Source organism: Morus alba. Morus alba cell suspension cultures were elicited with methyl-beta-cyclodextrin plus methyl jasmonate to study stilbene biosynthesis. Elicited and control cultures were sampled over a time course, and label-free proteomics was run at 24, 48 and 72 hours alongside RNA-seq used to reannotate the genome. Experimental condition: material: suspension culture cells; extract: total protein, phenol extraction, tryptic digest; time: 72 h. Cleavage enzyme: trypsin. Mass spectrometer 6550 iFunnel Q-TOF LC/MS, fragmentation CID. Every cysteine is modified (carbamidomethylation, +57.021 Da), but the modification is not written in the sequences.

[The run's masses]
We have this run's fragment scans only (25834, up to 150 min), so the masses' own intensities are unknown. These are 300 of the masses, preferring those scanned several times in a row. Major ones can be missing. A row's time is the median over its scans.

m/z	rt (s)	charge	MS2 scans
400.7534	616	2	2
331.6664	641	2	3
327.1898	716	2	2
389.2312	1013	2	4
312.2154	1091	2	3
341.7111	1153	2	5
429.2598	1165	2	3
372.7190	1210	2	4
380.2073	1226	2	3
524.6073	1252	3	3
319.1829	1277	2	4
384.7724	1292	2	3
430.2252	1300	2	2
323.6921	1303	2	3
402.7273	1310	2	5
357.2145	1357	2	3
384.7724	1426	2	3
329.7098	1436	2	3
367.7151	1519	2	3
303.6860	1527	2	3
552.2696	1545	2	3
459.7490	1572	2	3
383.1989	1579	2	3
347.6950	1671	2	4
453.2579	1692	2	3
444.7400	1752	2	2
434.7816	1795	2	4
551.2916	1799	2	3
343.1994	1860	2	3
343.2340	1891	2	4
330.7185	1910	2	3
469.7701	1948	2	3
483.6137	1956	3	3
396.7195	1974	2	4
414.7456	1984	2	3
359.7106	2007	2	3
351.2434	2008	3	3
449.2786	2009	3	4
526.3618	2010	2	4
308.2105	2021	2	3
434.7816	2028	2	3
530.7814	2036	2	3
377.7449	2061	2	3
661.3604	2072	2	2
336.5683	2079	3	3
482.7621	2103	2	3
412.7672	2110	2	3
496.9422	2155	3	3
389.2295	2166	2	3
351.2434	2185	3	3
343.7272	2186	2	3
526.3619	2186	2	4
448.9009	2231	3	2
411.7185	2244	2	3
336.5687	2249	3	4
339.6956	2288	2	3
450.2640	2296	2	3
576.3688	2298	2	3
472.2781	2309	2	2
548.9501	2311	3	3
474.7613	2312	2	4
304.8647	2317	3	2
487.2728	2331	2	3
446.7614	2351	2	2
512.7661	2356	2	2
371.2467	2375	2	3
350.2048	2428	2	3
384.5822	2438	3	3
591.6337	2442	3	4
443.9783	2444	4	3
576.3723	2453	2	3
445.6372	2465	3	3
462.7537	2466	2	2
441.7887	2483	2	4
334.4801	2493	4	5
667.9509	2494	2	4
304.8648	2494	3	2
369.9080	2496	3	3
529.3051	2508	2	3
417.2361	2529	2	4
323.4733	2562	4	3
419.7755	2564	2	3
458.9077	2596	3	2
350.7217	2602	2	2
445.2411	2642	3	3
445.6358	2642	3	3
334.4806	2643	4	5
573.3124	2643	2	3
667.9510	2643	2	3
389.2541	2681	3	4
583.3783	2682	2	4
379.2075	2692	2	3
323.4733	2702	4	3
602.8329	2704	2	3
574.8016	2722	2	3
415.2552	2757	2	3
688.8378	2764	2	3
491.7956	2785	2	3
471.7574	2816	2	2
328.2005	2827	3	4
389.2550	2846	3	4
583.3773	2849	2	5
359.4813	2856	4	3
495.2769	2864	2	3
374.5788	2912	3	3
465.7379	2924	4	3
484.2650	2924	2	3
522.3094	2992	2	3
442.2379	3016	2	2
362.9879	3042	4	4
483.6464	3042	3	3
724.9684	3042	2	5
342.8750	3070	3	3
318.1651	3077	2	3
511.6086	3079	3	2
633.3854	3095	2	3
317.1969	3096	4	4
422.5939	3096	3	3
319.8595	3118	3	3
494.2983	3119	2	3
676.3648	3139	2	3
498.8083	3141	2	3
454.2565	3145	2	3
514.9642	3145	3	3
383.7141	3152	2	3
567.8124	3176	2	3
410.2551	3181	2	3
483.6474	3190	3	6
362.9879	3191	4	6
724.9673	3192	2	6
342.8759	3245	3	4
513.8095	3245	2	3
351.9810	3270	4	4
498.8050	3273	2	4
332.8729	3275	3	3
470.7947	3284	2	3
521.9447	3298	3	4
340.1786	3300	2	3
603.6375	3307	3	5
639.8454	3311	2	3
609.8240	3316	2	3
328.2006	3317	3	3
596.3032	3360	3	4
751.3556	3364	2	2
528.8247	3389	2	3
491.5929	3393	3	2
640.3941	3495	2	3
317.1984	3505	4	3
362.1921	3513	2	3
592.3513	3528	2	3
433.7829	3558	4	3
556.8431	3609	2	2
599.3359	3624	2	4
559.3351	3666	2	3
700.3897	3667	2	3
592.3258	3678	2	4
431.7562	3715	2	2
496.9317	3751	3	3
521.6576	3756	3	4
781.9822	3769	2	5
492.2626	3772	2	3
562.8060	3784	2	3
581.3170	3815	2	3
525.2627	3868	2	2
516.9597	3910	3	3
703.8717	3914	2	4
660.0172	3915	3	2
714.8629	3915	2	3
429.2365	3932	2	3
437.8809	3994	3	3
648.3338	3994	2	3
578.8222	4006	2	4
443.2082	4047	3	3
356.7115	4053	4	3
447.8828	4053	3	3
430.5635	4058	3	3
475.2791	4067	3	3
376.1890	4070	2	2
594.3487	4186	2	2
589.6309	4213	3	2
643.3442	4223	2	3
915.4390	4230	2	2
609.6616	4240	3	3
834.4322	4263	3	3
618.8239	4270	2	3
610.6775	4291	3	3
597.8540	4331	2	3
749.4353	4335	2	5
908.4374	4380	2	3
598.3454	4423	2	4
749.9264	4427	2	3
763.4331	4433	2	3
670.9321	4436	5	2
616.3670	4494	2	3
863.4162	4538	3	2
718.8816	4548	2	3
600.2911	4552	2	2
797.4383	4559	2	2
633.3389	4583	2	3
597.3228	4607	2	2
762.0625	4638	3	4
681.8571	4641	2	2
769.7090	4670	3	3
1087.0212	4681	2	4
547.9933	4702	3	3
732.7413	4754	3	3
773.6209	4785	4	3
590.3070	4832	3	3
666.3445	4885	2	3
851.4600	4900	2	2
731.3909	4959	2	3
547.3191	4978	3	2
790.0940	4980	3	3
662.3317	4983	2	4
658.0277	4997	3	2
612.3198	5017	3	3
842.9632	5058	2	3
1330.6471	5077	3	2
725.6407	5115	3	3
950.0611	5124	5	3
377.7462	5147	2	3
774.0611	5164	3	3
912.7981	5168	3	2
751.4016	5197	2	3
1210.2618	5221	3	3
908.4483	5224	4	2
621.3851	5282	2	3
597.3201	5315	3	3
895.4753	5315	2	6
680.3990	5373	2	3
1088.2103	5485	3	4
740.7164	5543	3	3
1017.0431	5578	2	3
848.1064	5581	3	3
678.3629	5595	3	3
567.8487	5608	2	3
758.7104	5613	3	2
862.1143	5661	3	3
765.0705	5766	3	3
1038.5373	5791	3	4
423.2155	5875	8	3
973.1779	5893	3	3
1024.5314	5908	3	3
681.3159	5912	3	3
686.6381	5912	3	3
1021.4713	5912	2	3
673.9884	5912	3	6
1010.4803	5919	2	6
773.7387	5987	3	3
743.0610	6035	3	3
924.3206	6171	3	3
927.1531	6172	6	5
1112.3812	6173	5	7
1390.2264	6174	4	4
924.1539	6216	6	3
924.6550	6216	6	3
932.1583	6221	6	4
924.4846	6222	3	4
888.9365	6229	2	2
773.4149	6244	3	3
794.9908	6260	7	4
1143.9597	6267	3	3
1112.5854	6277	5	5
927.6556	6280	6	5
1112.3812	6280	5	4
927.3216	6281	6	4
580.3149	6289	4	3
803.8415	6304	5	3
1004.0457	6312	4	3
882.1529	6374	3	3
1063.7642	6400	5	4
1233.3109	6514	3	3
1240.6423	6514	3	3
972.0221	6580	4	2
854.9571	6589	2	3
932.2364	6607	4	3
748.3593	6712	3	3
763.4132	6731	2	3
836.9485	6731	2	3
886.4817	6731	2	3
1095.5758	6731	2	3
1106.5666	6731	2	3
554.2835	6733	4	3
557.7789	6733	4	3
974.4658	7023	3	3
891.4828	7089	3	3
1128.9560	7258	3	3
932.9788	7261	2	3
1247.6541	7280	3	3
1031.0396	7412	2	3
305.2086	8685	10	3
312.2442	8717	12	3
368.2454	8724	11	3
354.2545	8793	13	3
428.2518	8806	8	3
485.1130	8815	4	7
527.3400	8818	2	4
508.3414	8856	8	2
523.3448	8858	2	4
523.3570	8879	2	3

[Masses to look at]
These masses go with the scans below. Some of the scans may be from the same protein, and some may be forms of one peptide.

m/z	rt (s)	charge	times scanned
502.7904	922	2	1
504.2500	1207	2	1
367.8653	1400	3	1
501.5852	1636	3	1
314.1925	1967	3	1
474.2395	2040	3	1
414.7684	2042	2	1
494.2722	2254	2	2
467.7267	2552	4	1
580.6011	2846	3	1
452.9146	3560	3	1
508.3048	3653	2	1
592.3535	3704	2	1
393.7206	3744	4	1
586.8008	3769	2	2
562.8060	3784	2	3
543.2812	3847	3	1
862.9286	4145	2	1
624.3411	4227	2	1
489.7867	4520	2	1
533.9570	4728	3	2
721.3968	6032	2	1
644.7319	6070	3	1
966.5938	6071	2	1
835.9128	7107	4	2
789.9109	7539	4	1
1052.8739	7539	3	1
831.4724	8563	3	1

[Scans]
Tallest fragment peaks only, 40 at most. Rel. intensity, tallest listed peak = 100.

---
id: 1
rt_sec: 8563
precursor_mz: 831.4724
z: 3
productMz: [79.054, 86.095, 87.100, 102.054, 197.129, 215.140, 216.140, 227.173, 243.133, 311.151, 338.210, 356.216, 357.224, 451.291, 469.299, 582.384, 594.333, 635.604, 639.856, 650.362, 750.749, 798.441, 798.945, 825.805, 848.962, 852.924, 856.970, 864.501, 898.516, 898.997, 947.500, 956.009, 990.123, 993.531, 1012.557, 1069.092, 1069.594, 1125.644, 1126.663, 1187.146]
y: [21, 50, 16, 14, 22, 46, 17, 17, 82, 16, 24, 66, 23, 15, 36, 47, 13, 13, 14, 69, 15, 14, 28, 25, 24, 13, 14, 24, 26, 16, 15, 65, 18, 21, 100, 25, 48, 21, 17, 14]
Best match: not identified

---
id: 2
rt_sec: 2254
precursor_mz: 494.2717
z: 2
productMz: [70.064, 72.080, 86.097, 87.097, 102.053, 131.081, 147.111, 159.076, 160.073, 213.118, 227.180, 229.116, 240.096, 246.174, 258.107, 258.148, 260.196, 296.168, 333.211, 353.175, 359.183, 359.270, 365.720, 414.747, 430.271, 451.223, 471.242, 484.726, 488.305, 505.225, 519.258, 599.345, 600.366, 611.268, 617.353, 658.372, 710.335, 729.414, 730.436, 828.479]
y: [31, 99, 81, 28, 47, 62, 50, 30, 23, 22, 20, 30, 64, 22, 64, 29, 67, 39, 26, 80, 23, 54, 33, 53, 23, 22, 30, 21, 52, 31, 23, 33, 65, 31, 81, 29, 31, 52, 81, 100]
Best match: EQIEEVLK (0.95)
Peak annotations: {"72.08": "imm(V)", "617.35": "y5", "730.44": "y6", "86.10": "imm(L/I)", "353.18": "b3-H2O", "260.20": "y2", "258.11": "b2", "240.10": "b2-H2O", "359.27": "y3", "488.31": "y4", "147.11": "y1", "365.72": "y6++", "599.35": "y5-H2O", "611.27": "b5-H2O", "710.34": "b6-H2O", "471.24": "int IEEV", "229.12": "int EV"}

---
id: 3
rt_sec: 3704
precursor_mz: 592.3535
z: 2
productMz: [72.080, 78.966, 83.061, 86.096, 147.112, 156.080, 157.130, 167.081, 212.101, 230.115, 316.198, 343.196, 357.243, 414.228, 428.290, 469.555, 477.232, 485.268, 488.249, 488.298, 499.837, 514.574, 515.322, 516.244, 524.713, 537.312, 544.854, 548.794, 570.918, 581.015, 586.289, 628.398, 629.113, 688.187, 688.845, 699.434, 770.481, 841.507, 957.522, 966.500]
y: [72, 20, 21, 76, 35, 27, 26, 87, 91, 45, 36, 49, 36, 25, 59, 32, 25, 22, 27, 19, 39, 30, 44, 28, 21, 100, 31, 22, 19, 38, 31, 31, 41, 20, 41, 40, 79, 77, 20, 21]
Best match: ASAIAAALSAPLK (0.99)
Peak annotations: {"212.10": "b3-H2O", "770.48": "y8", "841.51": "y9", "86.10": "imm(L/I)", "428.29": "y4", "343.20": "b4", "230.12": "b3", "515.32": "y5", "699.43": "y7", "357.24": "y3", "147.11": "y1", "628.40": "y6", "414.23": "b5", "485.27": "b6"}

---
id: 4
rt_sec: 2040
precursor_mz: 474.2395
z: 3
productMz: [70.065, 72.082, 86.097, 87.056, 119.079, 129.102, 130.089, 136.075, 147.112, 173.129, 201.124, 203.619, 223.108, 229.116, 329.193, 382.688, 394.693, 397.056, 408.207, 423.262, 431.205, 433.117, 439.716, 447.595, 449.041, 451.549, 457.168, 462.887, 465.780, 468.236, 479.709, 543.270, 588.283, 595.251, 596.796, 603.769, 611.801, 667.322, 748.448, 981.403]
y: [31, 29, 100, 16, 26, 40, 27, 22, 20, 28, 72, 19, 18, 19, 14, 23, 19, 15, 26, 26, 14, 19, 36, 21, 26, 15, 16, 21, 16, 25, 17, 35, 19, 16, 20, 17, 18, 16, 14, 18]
Best match: DLKADPNDEYLK (0.90)
Peak annotations: {"86.10": "imm(L/I)", "201.12": "a2", "129.10": "y1-H2O", "439.72": "y7++", "543.27": "b5", "70.07": "imm(P)", "423.26": "y3", "468.24": "p-H2O+++", "136.08": "imm(Y)", "596.80": "y10++", "147.11": "y1", "203.62": "y3-NH3++", "229.12": "b2", "588.28": "y10-NH3++", "981.40": "b9-NH3", "87.06": "imm(N)", "667.32": "y5", "431.21": "y7-NH3++"}

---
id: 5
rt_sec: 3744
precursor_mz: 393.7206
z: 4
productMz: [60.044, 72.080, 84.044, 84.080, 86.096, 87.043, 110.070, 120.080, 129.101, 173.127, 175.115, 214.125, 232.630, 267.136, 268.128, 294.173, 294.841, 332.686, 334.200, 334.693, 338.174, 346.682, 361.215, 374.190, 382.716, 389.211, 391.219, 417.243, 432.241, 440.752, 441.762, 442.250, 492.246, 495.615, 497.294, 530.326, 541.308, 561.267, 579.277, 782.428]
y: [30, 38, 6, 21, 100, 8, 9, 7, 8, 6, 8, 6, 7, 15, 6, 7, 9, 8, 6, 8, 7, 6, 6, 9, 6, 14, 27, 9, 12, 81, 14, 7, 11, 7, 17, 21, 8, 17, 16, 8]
Best match: SKFESLVNHLIER (0.99)
Peak annotations: {"86.10": "imm(L/I)", "440.75": "y7++", "72.08": "imm(V)", "60.04": "a1", "391.22": "y6++", "530.33": "y4", "84.08": "imm(K-NH3)", "561.27": "b5-H2O", "497.29": "y8++", "579.28": "b5", "389.21": "p-H2O++++", "432.24": "y7-NH3++", "492.25": "b4", "110.07": "imm(H)", "417.24": "y3", "294.17": "y7+++", "120.08": "imm(F)", "338.17": "b6-NH3++", "495.62": "y12+++", "346.68": "b6++", "334.20": "y5++", "84.04": "imm(E-H2O)"}

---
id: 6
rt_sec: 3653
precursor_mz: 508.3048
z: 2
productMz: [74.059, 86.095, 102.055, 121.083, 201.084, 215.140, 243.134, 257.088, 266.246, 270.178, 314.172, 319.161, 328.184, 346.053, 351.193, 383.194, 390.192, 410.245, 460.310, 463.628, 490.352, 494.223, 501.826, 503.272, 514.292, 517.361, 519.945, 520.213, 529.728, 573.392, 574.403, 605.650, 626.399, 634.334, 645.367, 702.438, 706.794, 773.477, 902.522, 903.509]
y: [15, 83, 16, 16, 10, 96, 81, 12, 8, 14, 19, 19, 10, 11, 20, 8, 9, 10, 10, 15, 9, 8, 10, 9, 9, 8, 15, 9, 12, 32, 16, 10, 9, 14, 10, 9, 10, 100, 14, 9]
Best match: LEAELSLLK (0.99)
Peak annotations: {"773.48": "y7", "215.14": "a2", "86.10": "imm(L/I)", "243.13": "b2", "573.39": "y5", "314.17": "b3", "102.06": "imm(E)", "902.52": "y8", "460.31": "y4", "702.44": "y6"}

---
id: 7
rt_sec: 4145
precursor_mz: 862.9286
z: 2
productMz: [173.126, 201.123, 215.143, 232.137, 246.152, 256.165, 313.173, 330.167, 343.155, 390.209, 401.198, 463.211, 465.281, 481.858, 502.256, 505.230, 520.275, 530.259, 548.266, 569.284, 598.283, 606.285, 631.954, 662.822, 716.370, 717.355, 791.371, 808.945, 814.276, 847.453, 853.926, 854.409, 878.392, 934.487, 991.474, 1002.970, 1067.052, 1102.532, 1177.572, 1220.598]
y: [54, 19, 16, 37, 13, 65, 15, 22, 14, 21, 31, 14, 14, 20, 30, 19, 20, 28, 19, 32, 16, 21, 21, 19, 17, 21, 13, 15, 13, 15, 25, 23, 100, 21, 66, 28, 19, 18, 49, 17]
Best match: SLEAFSVLSNATDASGR (0.99)
Peak annotations: {"878.39": "y9", "991.47": "y10", "173.13": "a2", "1177.57": "y12", "232.14": "y2", "401.20": "b4", "530.26": "b5-H2O", "853.93": "p-H2O++", "854.41": "p-NH3++", "330.17": "b3", "390.21": "y4", "934.49": "b9", "606.29": "y6", "520.28": "a5", "201.12": "b2", "505.23": "y5", "662.82": "y13++", "548.27": "b5", "1102.53": "b11-NH3", "716.37": "b7-H2O", "1220.60": "b12", "847.45": "b8", "791.37": "y8"}

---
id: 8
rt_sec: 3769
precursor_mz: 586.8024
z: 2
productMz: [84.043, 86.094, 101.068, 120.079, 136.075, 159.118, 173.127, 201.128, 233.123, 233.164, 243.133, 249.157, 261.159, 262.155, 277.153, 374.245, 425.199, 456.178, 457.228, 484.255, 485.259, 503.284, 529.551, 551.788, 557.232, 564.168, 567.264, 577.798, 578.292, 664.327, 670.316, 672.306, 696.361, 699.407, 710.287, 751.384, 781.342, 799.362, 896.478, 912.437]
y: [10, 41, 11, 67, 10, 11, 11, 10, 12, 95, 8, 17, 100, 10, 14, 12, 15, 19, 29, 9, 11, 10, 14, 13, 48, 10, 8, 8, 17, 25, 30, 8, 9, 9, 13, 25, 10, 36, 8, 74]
Best match: FLIELTGHGDA (0.99)
Peak annotations: {"261.16": "b2", "233.16": "a2", "912.44": "y9", "120.08": "imm(F)", "557.23": "y6", "86.09": "imm(L/I)", "799.36": "y8", "670.32": "y7", "456.18": "y5", "578.29": "p-NH3++", "374.25": "b3", "503.28": "b4", "84.04": "imm(E-H2O)", "781.34": "y8-H2O", "699.41": "b6-H2O", "243.13": "int IE", "577.80": "p-H2O++"}

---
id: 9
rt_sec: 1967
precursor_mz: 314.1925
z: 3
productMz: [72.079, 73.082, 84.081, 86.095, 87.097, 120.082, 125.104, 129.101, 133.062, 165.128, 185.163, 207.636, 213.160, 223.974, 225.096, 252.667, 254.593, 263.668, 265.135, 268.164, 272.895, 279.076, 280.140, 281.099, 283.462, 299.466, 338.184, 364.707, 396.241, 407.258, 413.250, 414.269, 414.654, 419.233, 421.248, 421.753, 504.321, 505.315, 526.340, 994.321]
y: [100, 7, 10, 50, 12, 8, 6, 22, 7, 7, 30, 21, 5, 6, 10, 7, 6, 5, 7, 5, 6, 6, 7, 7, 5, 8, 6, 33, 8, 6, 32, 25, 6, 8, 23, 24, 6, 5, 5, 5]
Best match: VLSHPIFK (0.95)
Peak annotations: {"72.08": "imm(V)", "86.10": "imm(L/I)", "364.71": "y6++", "185.16": "a2", "421.75": "y7++ isotope", "421.25": "y7++", "129.10": "y1-H2O", "87.10": "imm(L/I) isotope", "225.10": "int SH", "84.08": "imm(K-NH3)", "419.23": "b4-H2O", "120.08": "imm(F)", "73.08": "imm(V) isotope", "252.67": "y4++", "504.32": "y4", "407.26": "y3", "338.18": "int LSH", "213.16": "b2"}

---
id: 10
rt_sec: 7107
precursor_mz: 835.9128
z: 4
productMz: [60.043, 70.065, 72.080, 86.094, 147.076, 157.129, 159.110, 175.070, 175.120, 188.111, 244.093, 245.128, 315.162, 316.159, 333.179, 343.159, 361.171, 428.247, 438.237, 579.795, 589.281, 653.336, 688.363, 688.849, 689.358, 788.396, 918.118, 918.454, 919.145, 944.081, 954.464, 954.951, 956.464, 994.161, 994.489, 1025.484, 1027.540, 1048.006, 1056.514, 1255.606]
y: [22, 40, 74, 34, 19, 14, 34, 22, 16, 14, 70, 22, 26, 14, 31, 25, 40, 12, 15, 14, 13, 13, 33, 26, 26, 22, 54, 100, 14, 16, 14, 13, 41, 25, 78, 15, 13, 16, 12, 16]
Best match: SSSVLDPFSLDVWDPFKDFSVHFPSELSR (0.40)
Peak annotations: {"918.45": "y23+++ isotope", "994.49": "y25+++ isotope", "72.08": "imm(V)", "244.09": "b3-H2O", "918.12": "y23+++", "956.46": "y24+++", "70.07": "imm(P)", "361.17": "b4", "86.09": "imm(L/I)", "688.36": "y6", "333.18": "a4", "343.16": "b4-H2O", "994.16": "y25+++", "245.13": "y2-NH3", "175.07": "b2", "60.04": "imm(S)", "147.08": "a2", "175.12": "y1", "579.80": "y10++", "954.46": "y16++", "653.34": "y11++", "589.28": "b6"}

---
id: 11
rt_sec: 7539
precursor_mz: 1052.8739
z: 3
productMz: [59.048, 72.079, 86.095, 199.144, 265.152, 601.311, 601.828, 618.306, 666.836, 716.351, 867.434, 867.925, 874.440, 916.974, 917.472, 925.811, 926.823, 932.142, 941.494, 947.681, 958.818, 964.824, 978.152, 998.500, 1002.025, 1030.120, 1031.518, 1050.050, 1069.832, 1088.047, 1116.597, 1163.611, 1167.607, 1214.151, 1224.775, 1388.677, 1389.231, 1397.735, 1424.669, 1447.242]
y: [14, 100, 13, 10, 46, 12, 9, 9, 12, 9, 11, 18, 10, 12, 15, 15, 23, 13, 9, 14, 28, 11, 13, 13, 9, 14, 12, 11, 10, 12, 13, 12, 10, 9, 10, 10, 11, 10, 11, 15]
Best match: KHLEE[Methyl]HVSNLMSSNIVQTLGTMLDTVVF (0.15) or KHLE[Methyl]EHVSNLMSSNIVQTLGTMLDTVVF (0.15)
The site of the modification is ambiguous.
Peak annotations (best match): {"72.08": "imm(V)", "265.15": "y2", "917.47": "b16++ isotope", "1116.60": "b20++", "86.10": "imm(L/I)", "666.84": "b11++", "1031.52": "b18++", "1088.05": "b19++", "601.31": "b10++", "916.97": "b16++", "867.43": "b15++", "1388.68": "b25-NH3++", "199.14": "int VV"}

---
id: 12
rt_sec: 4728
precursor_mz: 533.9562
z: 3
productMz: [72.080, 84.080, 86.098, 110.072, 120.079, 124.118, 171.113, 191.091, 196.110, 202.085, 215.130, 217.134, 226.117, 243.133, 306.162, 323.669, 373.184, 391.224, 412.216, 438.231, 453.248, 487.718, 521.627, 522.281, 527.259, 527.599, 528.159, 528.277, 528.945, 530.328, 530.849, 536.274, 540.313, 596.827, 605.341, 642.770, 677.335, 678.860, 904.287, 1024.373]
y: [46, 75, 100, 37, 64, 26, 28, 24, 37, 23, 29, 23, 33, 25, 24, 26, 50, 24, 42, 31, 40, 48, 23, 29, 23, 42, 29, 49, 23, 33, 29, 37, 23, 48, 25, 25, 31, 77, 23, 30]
Best match: [Formyl]-SKFESLVNHLIER (0.15) or S[Formyl]KFESLVNHLIER (0.10)
The site of the modification is ambiguous.
Peak annotations (best match): {"86.10": "imm(L/I)", "678.86": "y11++", "84.08": "imm(K-NH3)", "120.08": "imm(F)", "373.18": "b3-H2O", "528.28": "p-NH3+++", "596.83": "y10-NH3++", "72.08": "imm(V)", "110.07": "imm(H)", "530.33": "y4", "226.12": "b2-H2O", "243.13": "int IE", "605.34": "y10++", "391.22": "y6++", "527.26": "b9-NH3++"}

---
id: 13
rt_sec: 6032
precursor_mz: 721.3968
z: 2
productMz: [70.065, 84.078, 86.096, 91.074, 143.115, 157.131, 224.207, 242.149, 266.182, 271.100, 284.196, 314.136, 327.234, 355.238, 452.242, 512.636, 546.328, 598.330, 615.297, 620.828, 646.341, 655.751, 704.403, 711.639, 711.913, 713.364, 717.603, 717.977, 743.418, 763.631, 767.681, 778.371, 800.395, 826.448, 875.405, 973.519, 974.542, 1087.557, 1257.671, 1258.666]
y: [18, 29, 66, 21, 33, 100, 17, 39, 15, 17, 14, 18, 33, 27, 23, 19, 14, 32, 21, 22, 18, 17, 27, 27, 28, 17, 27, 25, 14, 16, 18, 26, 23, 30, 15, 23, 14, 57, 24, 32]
Best match: AIGLNFIDIYFR (0.99)
Peak annotations: {"157.13": "a2", "86.10": "imm(L/I)", "1087.56": "y8", "242.15": "b3", "1258.67": "y10 isotope", "598.33": "y4", "826.45": "y6", "355.24": "b4", "1257.67": "y10", "973.52": "y7", "452.24": "b5-NH3", "620.83": "y10-NH3++", "713.36": "y5", "284.20": "int IGL"}

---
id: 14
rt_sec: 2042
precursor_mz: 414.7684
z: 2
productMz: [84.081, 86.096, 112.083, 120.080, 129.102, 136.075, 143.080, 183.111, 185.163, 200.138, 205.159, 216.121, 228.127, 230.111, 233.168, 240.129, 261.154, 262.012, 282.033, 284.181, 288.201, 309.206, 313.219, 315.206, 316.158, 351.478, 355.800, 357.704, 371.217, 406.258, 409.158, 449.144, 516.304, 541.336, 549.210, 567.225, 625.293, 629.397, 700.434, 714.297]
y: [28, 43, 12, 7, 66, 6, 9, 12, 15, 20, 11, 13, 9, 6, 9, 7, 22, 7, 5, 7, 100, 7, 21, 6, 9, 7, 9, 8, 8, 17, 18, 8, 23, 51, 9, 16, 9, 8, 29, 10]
Best match: KALIDIR (0.95)
Peak annotations: {"288.20": "y2", "541.34": "b5", "86.10": "imm(L/I)", "700.43": "y6", "84.08": "imm(K-NH3)", "313.22": "b3", "200.14": "b2", "406.26": "p-NH3++", "183.11": "b2-NH3", "629.40": "y5", "315.21": "y5++"}

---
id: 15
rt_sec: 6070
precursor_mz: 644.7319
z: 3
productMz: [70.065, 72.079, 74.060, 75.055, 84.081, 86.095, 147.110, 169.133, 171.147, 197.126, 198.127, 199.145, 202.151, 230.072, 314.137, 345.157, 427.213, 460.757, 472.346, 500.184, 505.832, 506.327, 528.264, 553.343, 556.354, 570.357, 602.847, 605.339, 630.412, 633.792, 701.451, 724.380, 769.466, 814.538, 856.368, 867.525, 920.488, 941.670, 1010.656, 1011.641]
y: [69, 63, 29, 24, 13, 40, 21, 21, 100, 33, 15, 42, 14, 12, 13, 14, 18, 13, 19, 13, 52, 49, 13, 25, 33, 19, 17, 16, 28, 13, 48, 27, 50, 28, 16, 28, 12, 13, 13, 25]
Best match: VVPVPESITPVIAASVILK (0.99)
Peak annotations: {"171.15": "a2", "70.07": "imm(P)", "72.08": "imm(V)", "505.83": "y10++", "769.47": "y15++", "701.45": "y7", "199.15": "b2", "86.10": "imm(L/I)", "556.35": "y11++", "197.13": "int VP", "74.06": "y1++", "814.54": "y8", "630.41": "y6", "867.53": "y17++", "169.13": "int VP-CO", "472.35": "y4", "1010.66": "y10", "84.08": "imm(K-NH3)", "528.26": "int PESIT"}

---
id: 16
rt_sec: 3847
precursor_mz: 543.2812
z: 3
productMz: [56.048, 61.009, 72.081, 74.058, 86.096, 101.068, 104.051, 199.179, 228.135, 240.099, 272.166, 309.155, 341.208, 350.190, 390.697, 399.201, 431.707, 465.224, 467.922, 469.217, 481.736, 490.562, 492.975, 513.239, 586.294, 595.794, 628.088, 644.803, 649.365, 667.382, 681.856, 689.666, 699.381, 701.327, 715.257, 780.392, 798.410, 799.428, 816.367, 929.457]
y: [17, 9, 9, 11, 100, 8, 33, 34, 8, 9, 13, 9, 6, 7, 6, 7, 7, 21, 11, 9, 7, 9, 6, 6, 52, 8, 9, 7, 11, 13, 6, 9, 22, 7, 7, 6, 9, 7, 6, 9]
Best match: LINPQTMMLGQEPR (0.90)
Peak annotations: {"86.10": "imm(L/I)", "586.29": "y5", "199.18": "a2", "104.05": "imm(M)", "699.38": "y6", "667.38": "b6", "649.37": "b6-H2O", "798.41": "b7", "929.46": "b8", "228.14": "int IN", "595.79": "y10++", "701.33": "y12++", "350.19": "y6++", "780.39": "b7-H2O"}

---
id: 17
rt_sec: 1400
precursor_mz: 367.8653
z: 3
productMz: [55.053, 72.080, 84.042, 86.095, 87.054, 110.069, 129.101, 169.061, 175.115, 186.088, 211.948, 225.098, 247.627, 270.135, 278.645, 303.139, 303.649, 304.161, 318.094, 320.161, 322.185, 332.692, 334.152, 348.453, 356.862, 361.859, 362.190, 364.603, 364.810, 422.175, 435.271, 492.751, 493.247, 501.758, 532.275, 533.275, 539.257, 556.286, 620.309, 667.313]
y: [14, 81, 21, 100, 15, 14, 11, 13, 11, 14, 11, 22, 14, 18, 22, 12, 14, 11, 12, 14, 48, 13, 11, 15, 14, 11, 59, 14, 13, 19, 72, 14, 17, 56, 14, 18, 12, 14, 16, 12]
Best match: VSHNTQLFR (0.99)
Peak annotations: {"86.10": "imm(L/I)", "72.08": "imm(V)", "435.27": "y3", "362.19": "p-NH3+++", "501.76": "y8++", "322.19": "y2", "225.10": "int SH", "493.25": "y8-NH3++", "87.05": "imm(N)", "110.07": "imm(H)", "492.75": "y8-H2O++", "332.69": "y5++", "667.31": "b6", "539.26": "b5", "361.86": "p-H2O+++"}

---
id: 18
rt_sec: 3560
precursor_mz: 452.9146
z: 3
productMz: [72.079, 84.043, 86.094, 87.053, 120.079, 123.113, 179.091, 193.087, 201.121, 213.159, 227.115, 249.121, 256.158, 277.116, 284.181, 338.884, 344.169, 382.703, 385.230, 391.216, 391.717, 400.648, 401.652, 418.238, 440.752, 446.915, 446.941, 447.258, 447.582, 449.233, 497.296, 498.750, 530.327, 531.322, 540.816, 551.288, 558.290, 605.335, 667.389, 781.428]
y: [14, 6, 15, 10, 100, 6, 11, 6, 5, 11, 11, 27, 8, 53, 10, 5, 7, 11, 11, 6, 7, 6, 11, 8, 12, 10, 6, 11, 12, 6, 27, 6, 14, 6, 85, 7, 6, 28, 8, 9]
Against scan 5, this peptide measures about 215.13 Da lighter. The peaks in common include that scan's y4, y6++, y7++ and y8++. Moved by the same mass: scan 5's b4 to 277.12 (b2 here).
Best match: FESLVNHLIER (0.99)
Peak annotations: {"120.08": "imm(F)", "540.82": "y9++", "277.12": "b2", "605.34": "y10++", "249.12": "a2", "497.30": "y8++", "86.09": "imm(L/I)", "530.33": "y4", "72.08": "imm(V)", "440.75": "y7++", "213.16": "int LV", "382.70": "y6-NH3++", "446.92": "p-H2O+++", "87.05": "imm(N)", "781.43": "y6", "667.39": "y5", "558.29": "b5-H2O", "84.04": "imm(E-H2O)", "391.22": "y6++", "201.12": "int SL"}

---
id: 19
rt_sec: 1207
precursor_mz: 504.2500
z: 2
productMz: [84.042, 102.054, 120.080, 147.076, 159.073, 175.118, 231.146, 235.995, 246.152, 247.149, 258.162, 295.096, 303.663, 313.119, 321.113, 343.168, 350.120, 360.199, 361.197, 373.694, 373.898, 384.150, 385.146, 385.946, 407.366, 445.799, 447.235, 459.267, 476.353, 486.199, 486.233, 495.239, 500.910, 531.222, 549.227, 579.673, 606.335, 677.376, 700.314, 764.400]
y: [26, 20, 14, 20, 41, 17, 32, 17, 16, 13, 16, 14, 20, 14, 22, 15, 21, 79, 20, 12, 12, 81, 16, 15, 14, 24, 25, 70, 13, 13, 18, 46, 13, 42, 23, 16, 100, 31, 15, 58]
Best match: ENSAFVNAR (0.99)
Peak annotations: {"606.34": "y5", "384.15": "b4-H2O", "360.20": "y3", "459.27": "y4", "764.40": "y7", "495.24": "p-H2O++", "531.22": "b5-H2O", "677.38": "y6", "549.23": "b5", "102.05": "a1", "175.12": "y1", "246.15": "y2", "343.17": "y3-NH3", "120.08": "imm(F)", "313.12": "b3-H2O", "373.69": "y7-H2O++"}

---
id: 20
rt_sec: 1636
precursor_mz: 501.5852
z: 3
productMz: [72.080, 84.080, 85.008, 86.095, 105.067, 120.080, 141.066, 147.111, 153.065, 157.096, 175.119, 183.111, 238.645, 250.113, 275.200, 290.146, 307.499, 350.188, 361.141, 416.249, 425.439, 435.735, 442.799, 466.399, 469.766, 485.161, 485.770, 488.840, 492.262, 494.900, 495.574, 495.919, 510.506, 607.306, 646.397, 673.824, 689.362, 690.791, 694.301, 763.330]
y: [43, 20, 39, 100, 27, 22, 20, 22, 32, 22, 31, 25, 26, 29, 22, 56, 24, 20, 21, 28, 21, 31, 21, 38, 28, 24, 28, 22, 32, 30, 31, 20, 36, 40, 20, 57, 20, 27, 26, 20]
Best match: unknown

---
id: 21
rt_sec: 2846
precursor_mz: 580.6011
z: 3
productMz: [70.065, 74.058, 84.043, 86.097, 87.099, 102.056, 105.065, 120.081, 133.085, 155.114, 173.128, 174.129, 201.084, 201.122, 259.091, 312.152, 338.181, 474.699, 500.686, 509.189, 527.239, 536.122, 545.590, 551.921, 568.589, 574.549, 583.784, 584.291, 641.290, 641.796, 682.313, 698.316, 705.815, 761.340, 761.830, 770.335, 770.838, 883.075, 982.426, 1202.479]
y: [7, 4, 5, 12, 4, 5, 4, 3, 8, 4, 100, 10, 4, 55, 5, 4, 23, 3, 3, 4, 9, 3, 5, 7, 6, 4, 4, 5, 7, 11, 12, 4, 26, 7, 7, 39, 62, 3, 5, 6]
Best match: SIEEDIAYHATGDYR (0.99)
Peak annotations: {"173.13": "a2", "770.84": "y13++ isotope", "201.12": "b2", "770.34": "y13++", "705.82": "y12++", "338.18": "y2", "86.10": "imm(L/I)", "682.31": "y6", "527.24": "y9++", "761.83": "y13-NH3++", "641.29": "y11++", "982.43": "y8", "584.29": "y10++ isotope", "259.09": "int EE", "84.04": "imm(E-H2O)", "102.06": "imm(E)", "583.78": "y10++", "312.15": "b3-H2O"}

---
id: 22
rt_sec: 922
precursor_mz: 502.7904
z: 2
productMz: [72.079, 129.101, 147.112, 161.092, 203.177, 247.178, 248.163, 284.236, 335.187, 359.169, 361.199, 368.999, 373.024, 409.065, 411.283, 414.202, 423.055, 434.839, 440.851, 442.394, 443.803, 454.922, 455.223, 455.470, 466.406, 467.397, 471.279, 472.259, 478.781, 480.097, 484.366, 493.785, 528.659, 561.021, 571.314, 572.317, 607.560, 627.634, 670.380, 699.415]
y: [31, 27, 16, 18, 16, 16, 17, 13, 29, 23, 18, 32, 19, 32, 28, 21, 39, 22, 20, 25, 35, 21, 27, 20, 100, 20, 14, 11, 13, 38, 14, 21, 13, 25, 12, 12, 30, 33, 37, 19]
Best match: RSDIVVSTK (0.99)
Peak annotations: {"670.38": "b6", "72.08": "imm(V)", "335.19": "y3", "129.10": "y1-H2O", "455.22": "b4-NH3", "359.17": "b3", "493.79": "p-H2O++", "248.16": "y2", "147.11": "y1", "571.31": "b5", "472.26": "b4"}

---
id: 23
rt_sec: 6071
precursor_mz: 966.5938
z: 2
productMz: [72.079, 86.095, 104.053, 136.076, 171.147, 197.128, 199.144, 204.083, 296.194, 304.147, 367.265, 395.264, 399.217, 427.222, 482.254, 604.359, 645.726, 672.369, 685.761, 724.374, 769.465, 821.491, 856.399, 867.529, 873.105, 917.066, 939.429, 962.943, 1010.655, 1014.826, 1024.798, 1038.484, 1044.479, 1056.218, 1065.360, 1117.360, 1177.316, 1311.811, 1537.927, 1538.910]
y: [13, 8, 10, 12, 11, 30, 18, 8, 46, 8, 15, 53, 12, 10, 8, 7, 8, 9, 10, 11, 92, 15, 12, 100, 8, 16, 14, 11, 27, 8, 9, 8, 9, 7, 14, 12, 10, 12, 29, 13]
The same neutral mass as scan 15, in a different charge state and at about the same time. Recurring here: that scan's b2, y10, y15++ and y17++.
Best match: VVPVPESITPVIAASVILK (0.90)
Peak annotations: {"867.53": "y17++", "769.47": "y15++", "395.26": "b4", "296.19": "b3", "197.13": "int VP", "1537.93": "y15", "1010.66": "y10", "199.14": "b2", "917.07": "y18++", "821.49": "b8", "72.08": "imm(V)", "1311.81": "y13", "171.15": "a2", "427.22": "int PESI", "86.10": "imm(L/I)"}

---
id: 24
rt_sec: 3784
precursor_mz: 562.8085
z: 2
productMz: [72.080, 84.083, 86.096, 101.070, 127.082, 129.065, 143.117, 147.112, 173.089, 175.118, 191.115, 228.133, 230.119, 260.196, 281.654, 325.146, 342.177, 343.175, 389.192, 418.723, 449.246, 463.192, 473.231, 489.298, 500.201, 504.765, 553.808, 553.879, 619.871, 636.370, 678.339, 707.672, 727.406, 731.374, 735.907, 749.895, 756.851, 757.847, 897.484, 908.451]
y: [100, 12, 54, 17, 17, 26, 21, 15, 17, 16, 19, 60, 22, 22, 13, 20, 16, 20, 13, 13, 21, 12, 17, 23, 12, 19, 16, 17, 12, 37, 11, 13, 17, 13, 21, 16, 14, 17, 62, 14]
Best match: AGVNFFTQIK (0.99)
Peak annotations: {"72.08": "imm(V)", "897.48": "y7", "228.13": "b3", "86.10": "imm(L/I)", "636.37": "y5", "129.07": "b2", "489.30": "y4", "260.20": "y2", "449.25": "y7++", "325.15": "b4-NH3", "101.07": "a2", "553.81": "p-H2O++", "342.18": "b4", "147.11": "y1"}

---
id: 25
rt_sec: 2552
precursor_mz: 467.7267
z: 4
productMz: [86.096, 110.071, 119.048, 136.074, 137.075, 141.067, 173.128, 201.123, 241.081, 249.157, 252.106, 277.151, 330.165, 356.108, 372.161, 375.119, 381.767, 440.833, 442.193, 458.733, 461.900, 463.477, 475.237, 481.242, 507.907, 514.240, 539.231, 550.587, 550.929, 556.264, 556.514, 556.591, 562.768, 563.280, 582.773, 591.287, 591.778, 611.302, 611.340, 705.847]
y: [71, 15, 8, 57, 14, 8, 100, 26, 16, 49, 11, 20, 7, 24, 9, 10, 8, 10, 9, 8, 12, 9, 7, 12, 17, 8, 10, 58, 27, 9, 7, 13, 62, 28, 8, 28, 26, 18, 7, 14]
Best match: SIEEDIAYHATGDYRK (0.60)
Peak annotations: {"173.13": "a2", "86.10": "imm(L/I)", "136.07": "imm(Y)", "591.29": "y10++", "201.12": "b2", "110.07": "imm(H)", "556.59": "y14+++", "556.26": "b10-H2O++", "463.48": "p-NH3++++", "582.77": "y10-NH3++", "330.17": "b3"}

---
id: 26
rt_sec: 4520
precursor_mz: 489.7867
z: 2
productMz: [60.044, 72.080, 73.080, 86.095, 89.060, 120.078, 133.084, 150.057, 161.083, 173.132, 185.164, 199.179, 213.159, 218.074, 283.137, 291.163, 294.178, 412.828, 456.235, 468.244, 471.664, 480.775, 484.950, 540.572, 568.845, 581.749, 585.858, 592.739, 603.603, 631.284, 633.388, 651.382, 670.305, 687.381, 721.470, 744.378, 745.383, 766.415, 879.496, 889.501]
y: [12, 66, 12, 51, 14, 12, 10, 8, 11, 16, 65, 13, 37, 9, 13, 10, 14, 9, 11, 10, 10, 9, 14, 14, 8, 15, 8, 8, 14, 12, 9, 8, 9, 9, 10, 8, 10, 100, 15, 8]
Best match: VIDMLLFK (0.95)
Peak annotations: {"766.42": "y6", "72.08": "imm(V)", "185.16": "a2", "86.10": "imm(L/I)", "213.16": "b2", "879.50": "y7", "294.18": "y2", "120.08": "imm(F)", "480.78": "p-H2O++", "651.38": "y5"}

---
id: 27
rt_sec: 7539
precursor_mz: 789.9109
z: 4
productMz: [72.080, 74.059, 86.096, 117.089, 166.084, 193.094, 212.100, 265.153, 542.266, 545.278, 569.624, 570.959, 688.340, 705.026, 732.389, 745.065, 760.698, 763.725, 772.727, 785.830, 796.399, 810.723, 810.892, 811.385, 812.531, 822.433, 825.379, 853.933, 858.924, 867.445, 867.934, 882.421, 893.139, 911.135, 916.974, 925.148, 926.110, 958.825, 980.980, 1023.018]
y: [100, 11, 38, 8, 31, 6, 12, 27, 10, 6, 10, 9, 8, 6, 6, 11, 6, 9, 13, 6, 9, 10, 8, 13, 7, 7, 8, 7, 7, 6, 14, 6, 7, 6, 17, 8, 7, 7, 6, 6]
Best match: KHLEE[Methyl]HVSNLMSSNIVQTLGTMLDTVVF (0.15) or KHLE[Methyl]EHVSNLMSSNIVQTLGTMLDTVVF (0.15)
The site of the modification is ambiguous.
Peak annotations (best match): {"72.08": "imm(V)", "86.10": "imm(L/I)", "166.08": "y1", "265.15": "y2", "916.97": "b16++", "74.06": "imm(T)", "810.89": "b14++", "858.92": "b15-NH3++", "1023.02": "b18-NH3++", "980.98": "b17++", "867.45": "b15++"}

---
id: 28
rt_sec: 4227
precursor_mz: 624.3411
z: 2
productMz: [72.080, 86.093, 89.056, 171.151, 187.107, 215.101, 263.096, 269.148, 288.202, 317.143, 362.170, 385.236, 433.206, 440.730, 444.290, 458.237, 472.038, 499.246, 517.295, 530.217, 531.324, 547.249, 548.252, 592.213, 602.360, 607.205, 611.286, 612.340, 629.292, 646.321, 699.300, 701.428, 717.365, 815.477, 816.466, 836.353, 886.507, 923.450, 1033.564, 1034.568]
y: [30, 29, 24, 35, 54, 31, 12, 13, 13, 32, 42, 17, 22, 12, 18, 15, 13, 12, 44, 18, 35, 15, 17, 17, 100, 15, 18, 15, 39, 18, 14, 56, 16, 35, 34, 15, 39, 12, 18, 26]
Best match: DVFANVASGVLR (0.99)
Peak annotations: {"602.36": "y6", "701.43": "y7", "187.11": "a2", "517.30": "y10++", "362.17": "b3", "629.29": "b6-NH3", "886.51": "y9", "815.48": "y8", "531.32": "y5", "215.10": "b2", "72.08": "imm(V)", "433.21": "b4", "530.22": "b5-NH3", "1033.56": "y10", "646.32": "b6", "444.29": "y4", "717.37": "b7", "547.25": "b5", "288.20": "y2"}

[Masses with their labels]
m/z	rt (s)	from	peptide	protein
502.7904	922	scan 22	RSDIVVSTK	Probable voltage-gated potassium channel subunit beta (W9R938)
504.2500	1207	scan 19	ENSAFVNAR	SHSP domain-containing protein (W9QE87)
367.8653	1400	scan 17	VSHNTQLFR	NADH-cytochrome b5 reductase (W9QFK6)
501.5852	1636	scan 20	unknown	-
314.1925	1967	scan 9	VLSHPIFK	Mitochondrial import inner membrane translocase subunit TIM44 (W9RRU8)
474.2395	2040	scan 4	DLKADPNDEYLK	Annexin (W9QYY2)
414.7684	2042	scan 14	KALIDIR	Heat shock 70 kDa protein, mitochondrial (W9SKK5)
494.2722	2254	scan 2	EQIEEVLK	Agmatine deiminase (W9R8W8)
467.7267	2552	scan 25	SIEEDIAYHATGDYRK (uncertain)	Annexin (W9QYY2), if the peptide is right
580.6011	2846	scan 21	SIEEDIAYHATGDYR	Annexin (W9QYY2)
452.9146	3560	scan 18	FESLVNHLIER	Heat shock 70 kDa protein, mitochondrial (W9SKK5)
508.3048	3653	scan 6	LEAELSLLK	Chaperone protein (W9R4N2)
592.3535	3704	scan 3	ASAIAAALSAPLK	2,3-bisphosphoglycerate-independent phosphoglycerate mutase 1 (W9S310)
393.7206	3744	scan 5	SKFESLVNHLIER	Heat shock 70 kDa protein, mitochondrial (W9SKK5)
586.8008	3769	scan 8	FLIELTGHGDA	Annexin (W9QYY2)
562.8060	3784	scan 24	AGVNFFTQIK	methylmalonate-semialdehyde dehydrogenase (CoA acylating) (W9SA81)
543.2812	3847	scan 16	LINPQTMMLGQEPR	26S proteasome non-ATPase regulatory subunit 14 (W9R085)
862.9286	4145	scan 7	SLEAFSVLSNATDASGR	Agmatine deiminase (W9R8W8)
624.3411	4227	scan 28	DVFANVASGVLR	Probable quinone oxidoreductase (W9RQX7)
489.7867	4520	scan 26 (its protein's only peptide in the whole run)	VIDMLLFK	NADH dehydrogenase [ubiquinone] 1 alpha subcomplex subunit 6 (W9R0G7) (rests on one peptide)
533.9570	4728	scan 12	[Formyl]-SKFESLVNHLIER (only a guess)	Heat shock 70 kDa protein, mitochondrial (W9SKK5), if the peptide is right
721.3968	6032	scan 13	AIGLNFIDIYFR	a variant or close relative of Probable quinone oxidoreductase (W9RQX7)
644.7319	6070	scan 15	VVPVPESITPVIAASVILK	Probable quinone oxidoreductase (W9RQX7)
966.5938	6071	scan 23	VVPVPESITPVIAASVILK	Probable quinone oxidoreductase (W9RQX7)
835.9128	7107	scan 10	SSSVLDPFSLDVWDPFKDFSVHFPSELSR (only a guess)	-
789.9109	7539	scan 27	KHLEE[Methyl]HVSNLMSSNIVQTLGTMLDTVVF (only a guess)	26S proteasome non-ATPase regulatory subunit 14 (W9R085), if the peptide is right
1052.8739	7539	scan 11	KHLEE[Methyl]HVSNLMSSNIVQTLGTMLDTVVF (only a guess)	26S proteasome non-ATPase regulatory subunit 14 (W9R085), if the peptide is right
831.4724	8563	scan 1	unknown	-

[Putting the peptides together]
- Scans 2 and 7: 2 peptides of Agmatine deiminase (L484_005320, W9R8W8, Morus notabilis). These scans cover residues 192-199 and 252-268 of its 375 residues.
- Scans 4, 8 and 21: 3 peptides of Annexin (L484_022108, W9QYY2, Morus notabilis). These scans cover residues 132-146, 219-230 and 306-316 of its 316 residues. Scan 25 may belong here too.
- Scans 5, 14 and 18: 3 peptides of Heat shock 70 kDa protein, mitochondrial (L484_014800, W9SKK5, Morus notabilis). These scans cover residues 341-353 and 568-574 of its 669 residues. Scan 12 may belong here too.
- Scans 13, 15, 23 and 28: 3 peptides of Probable quinone oxidoreductase (L484_001759, W9RQX7, Morus notabilis) or of its close relatives.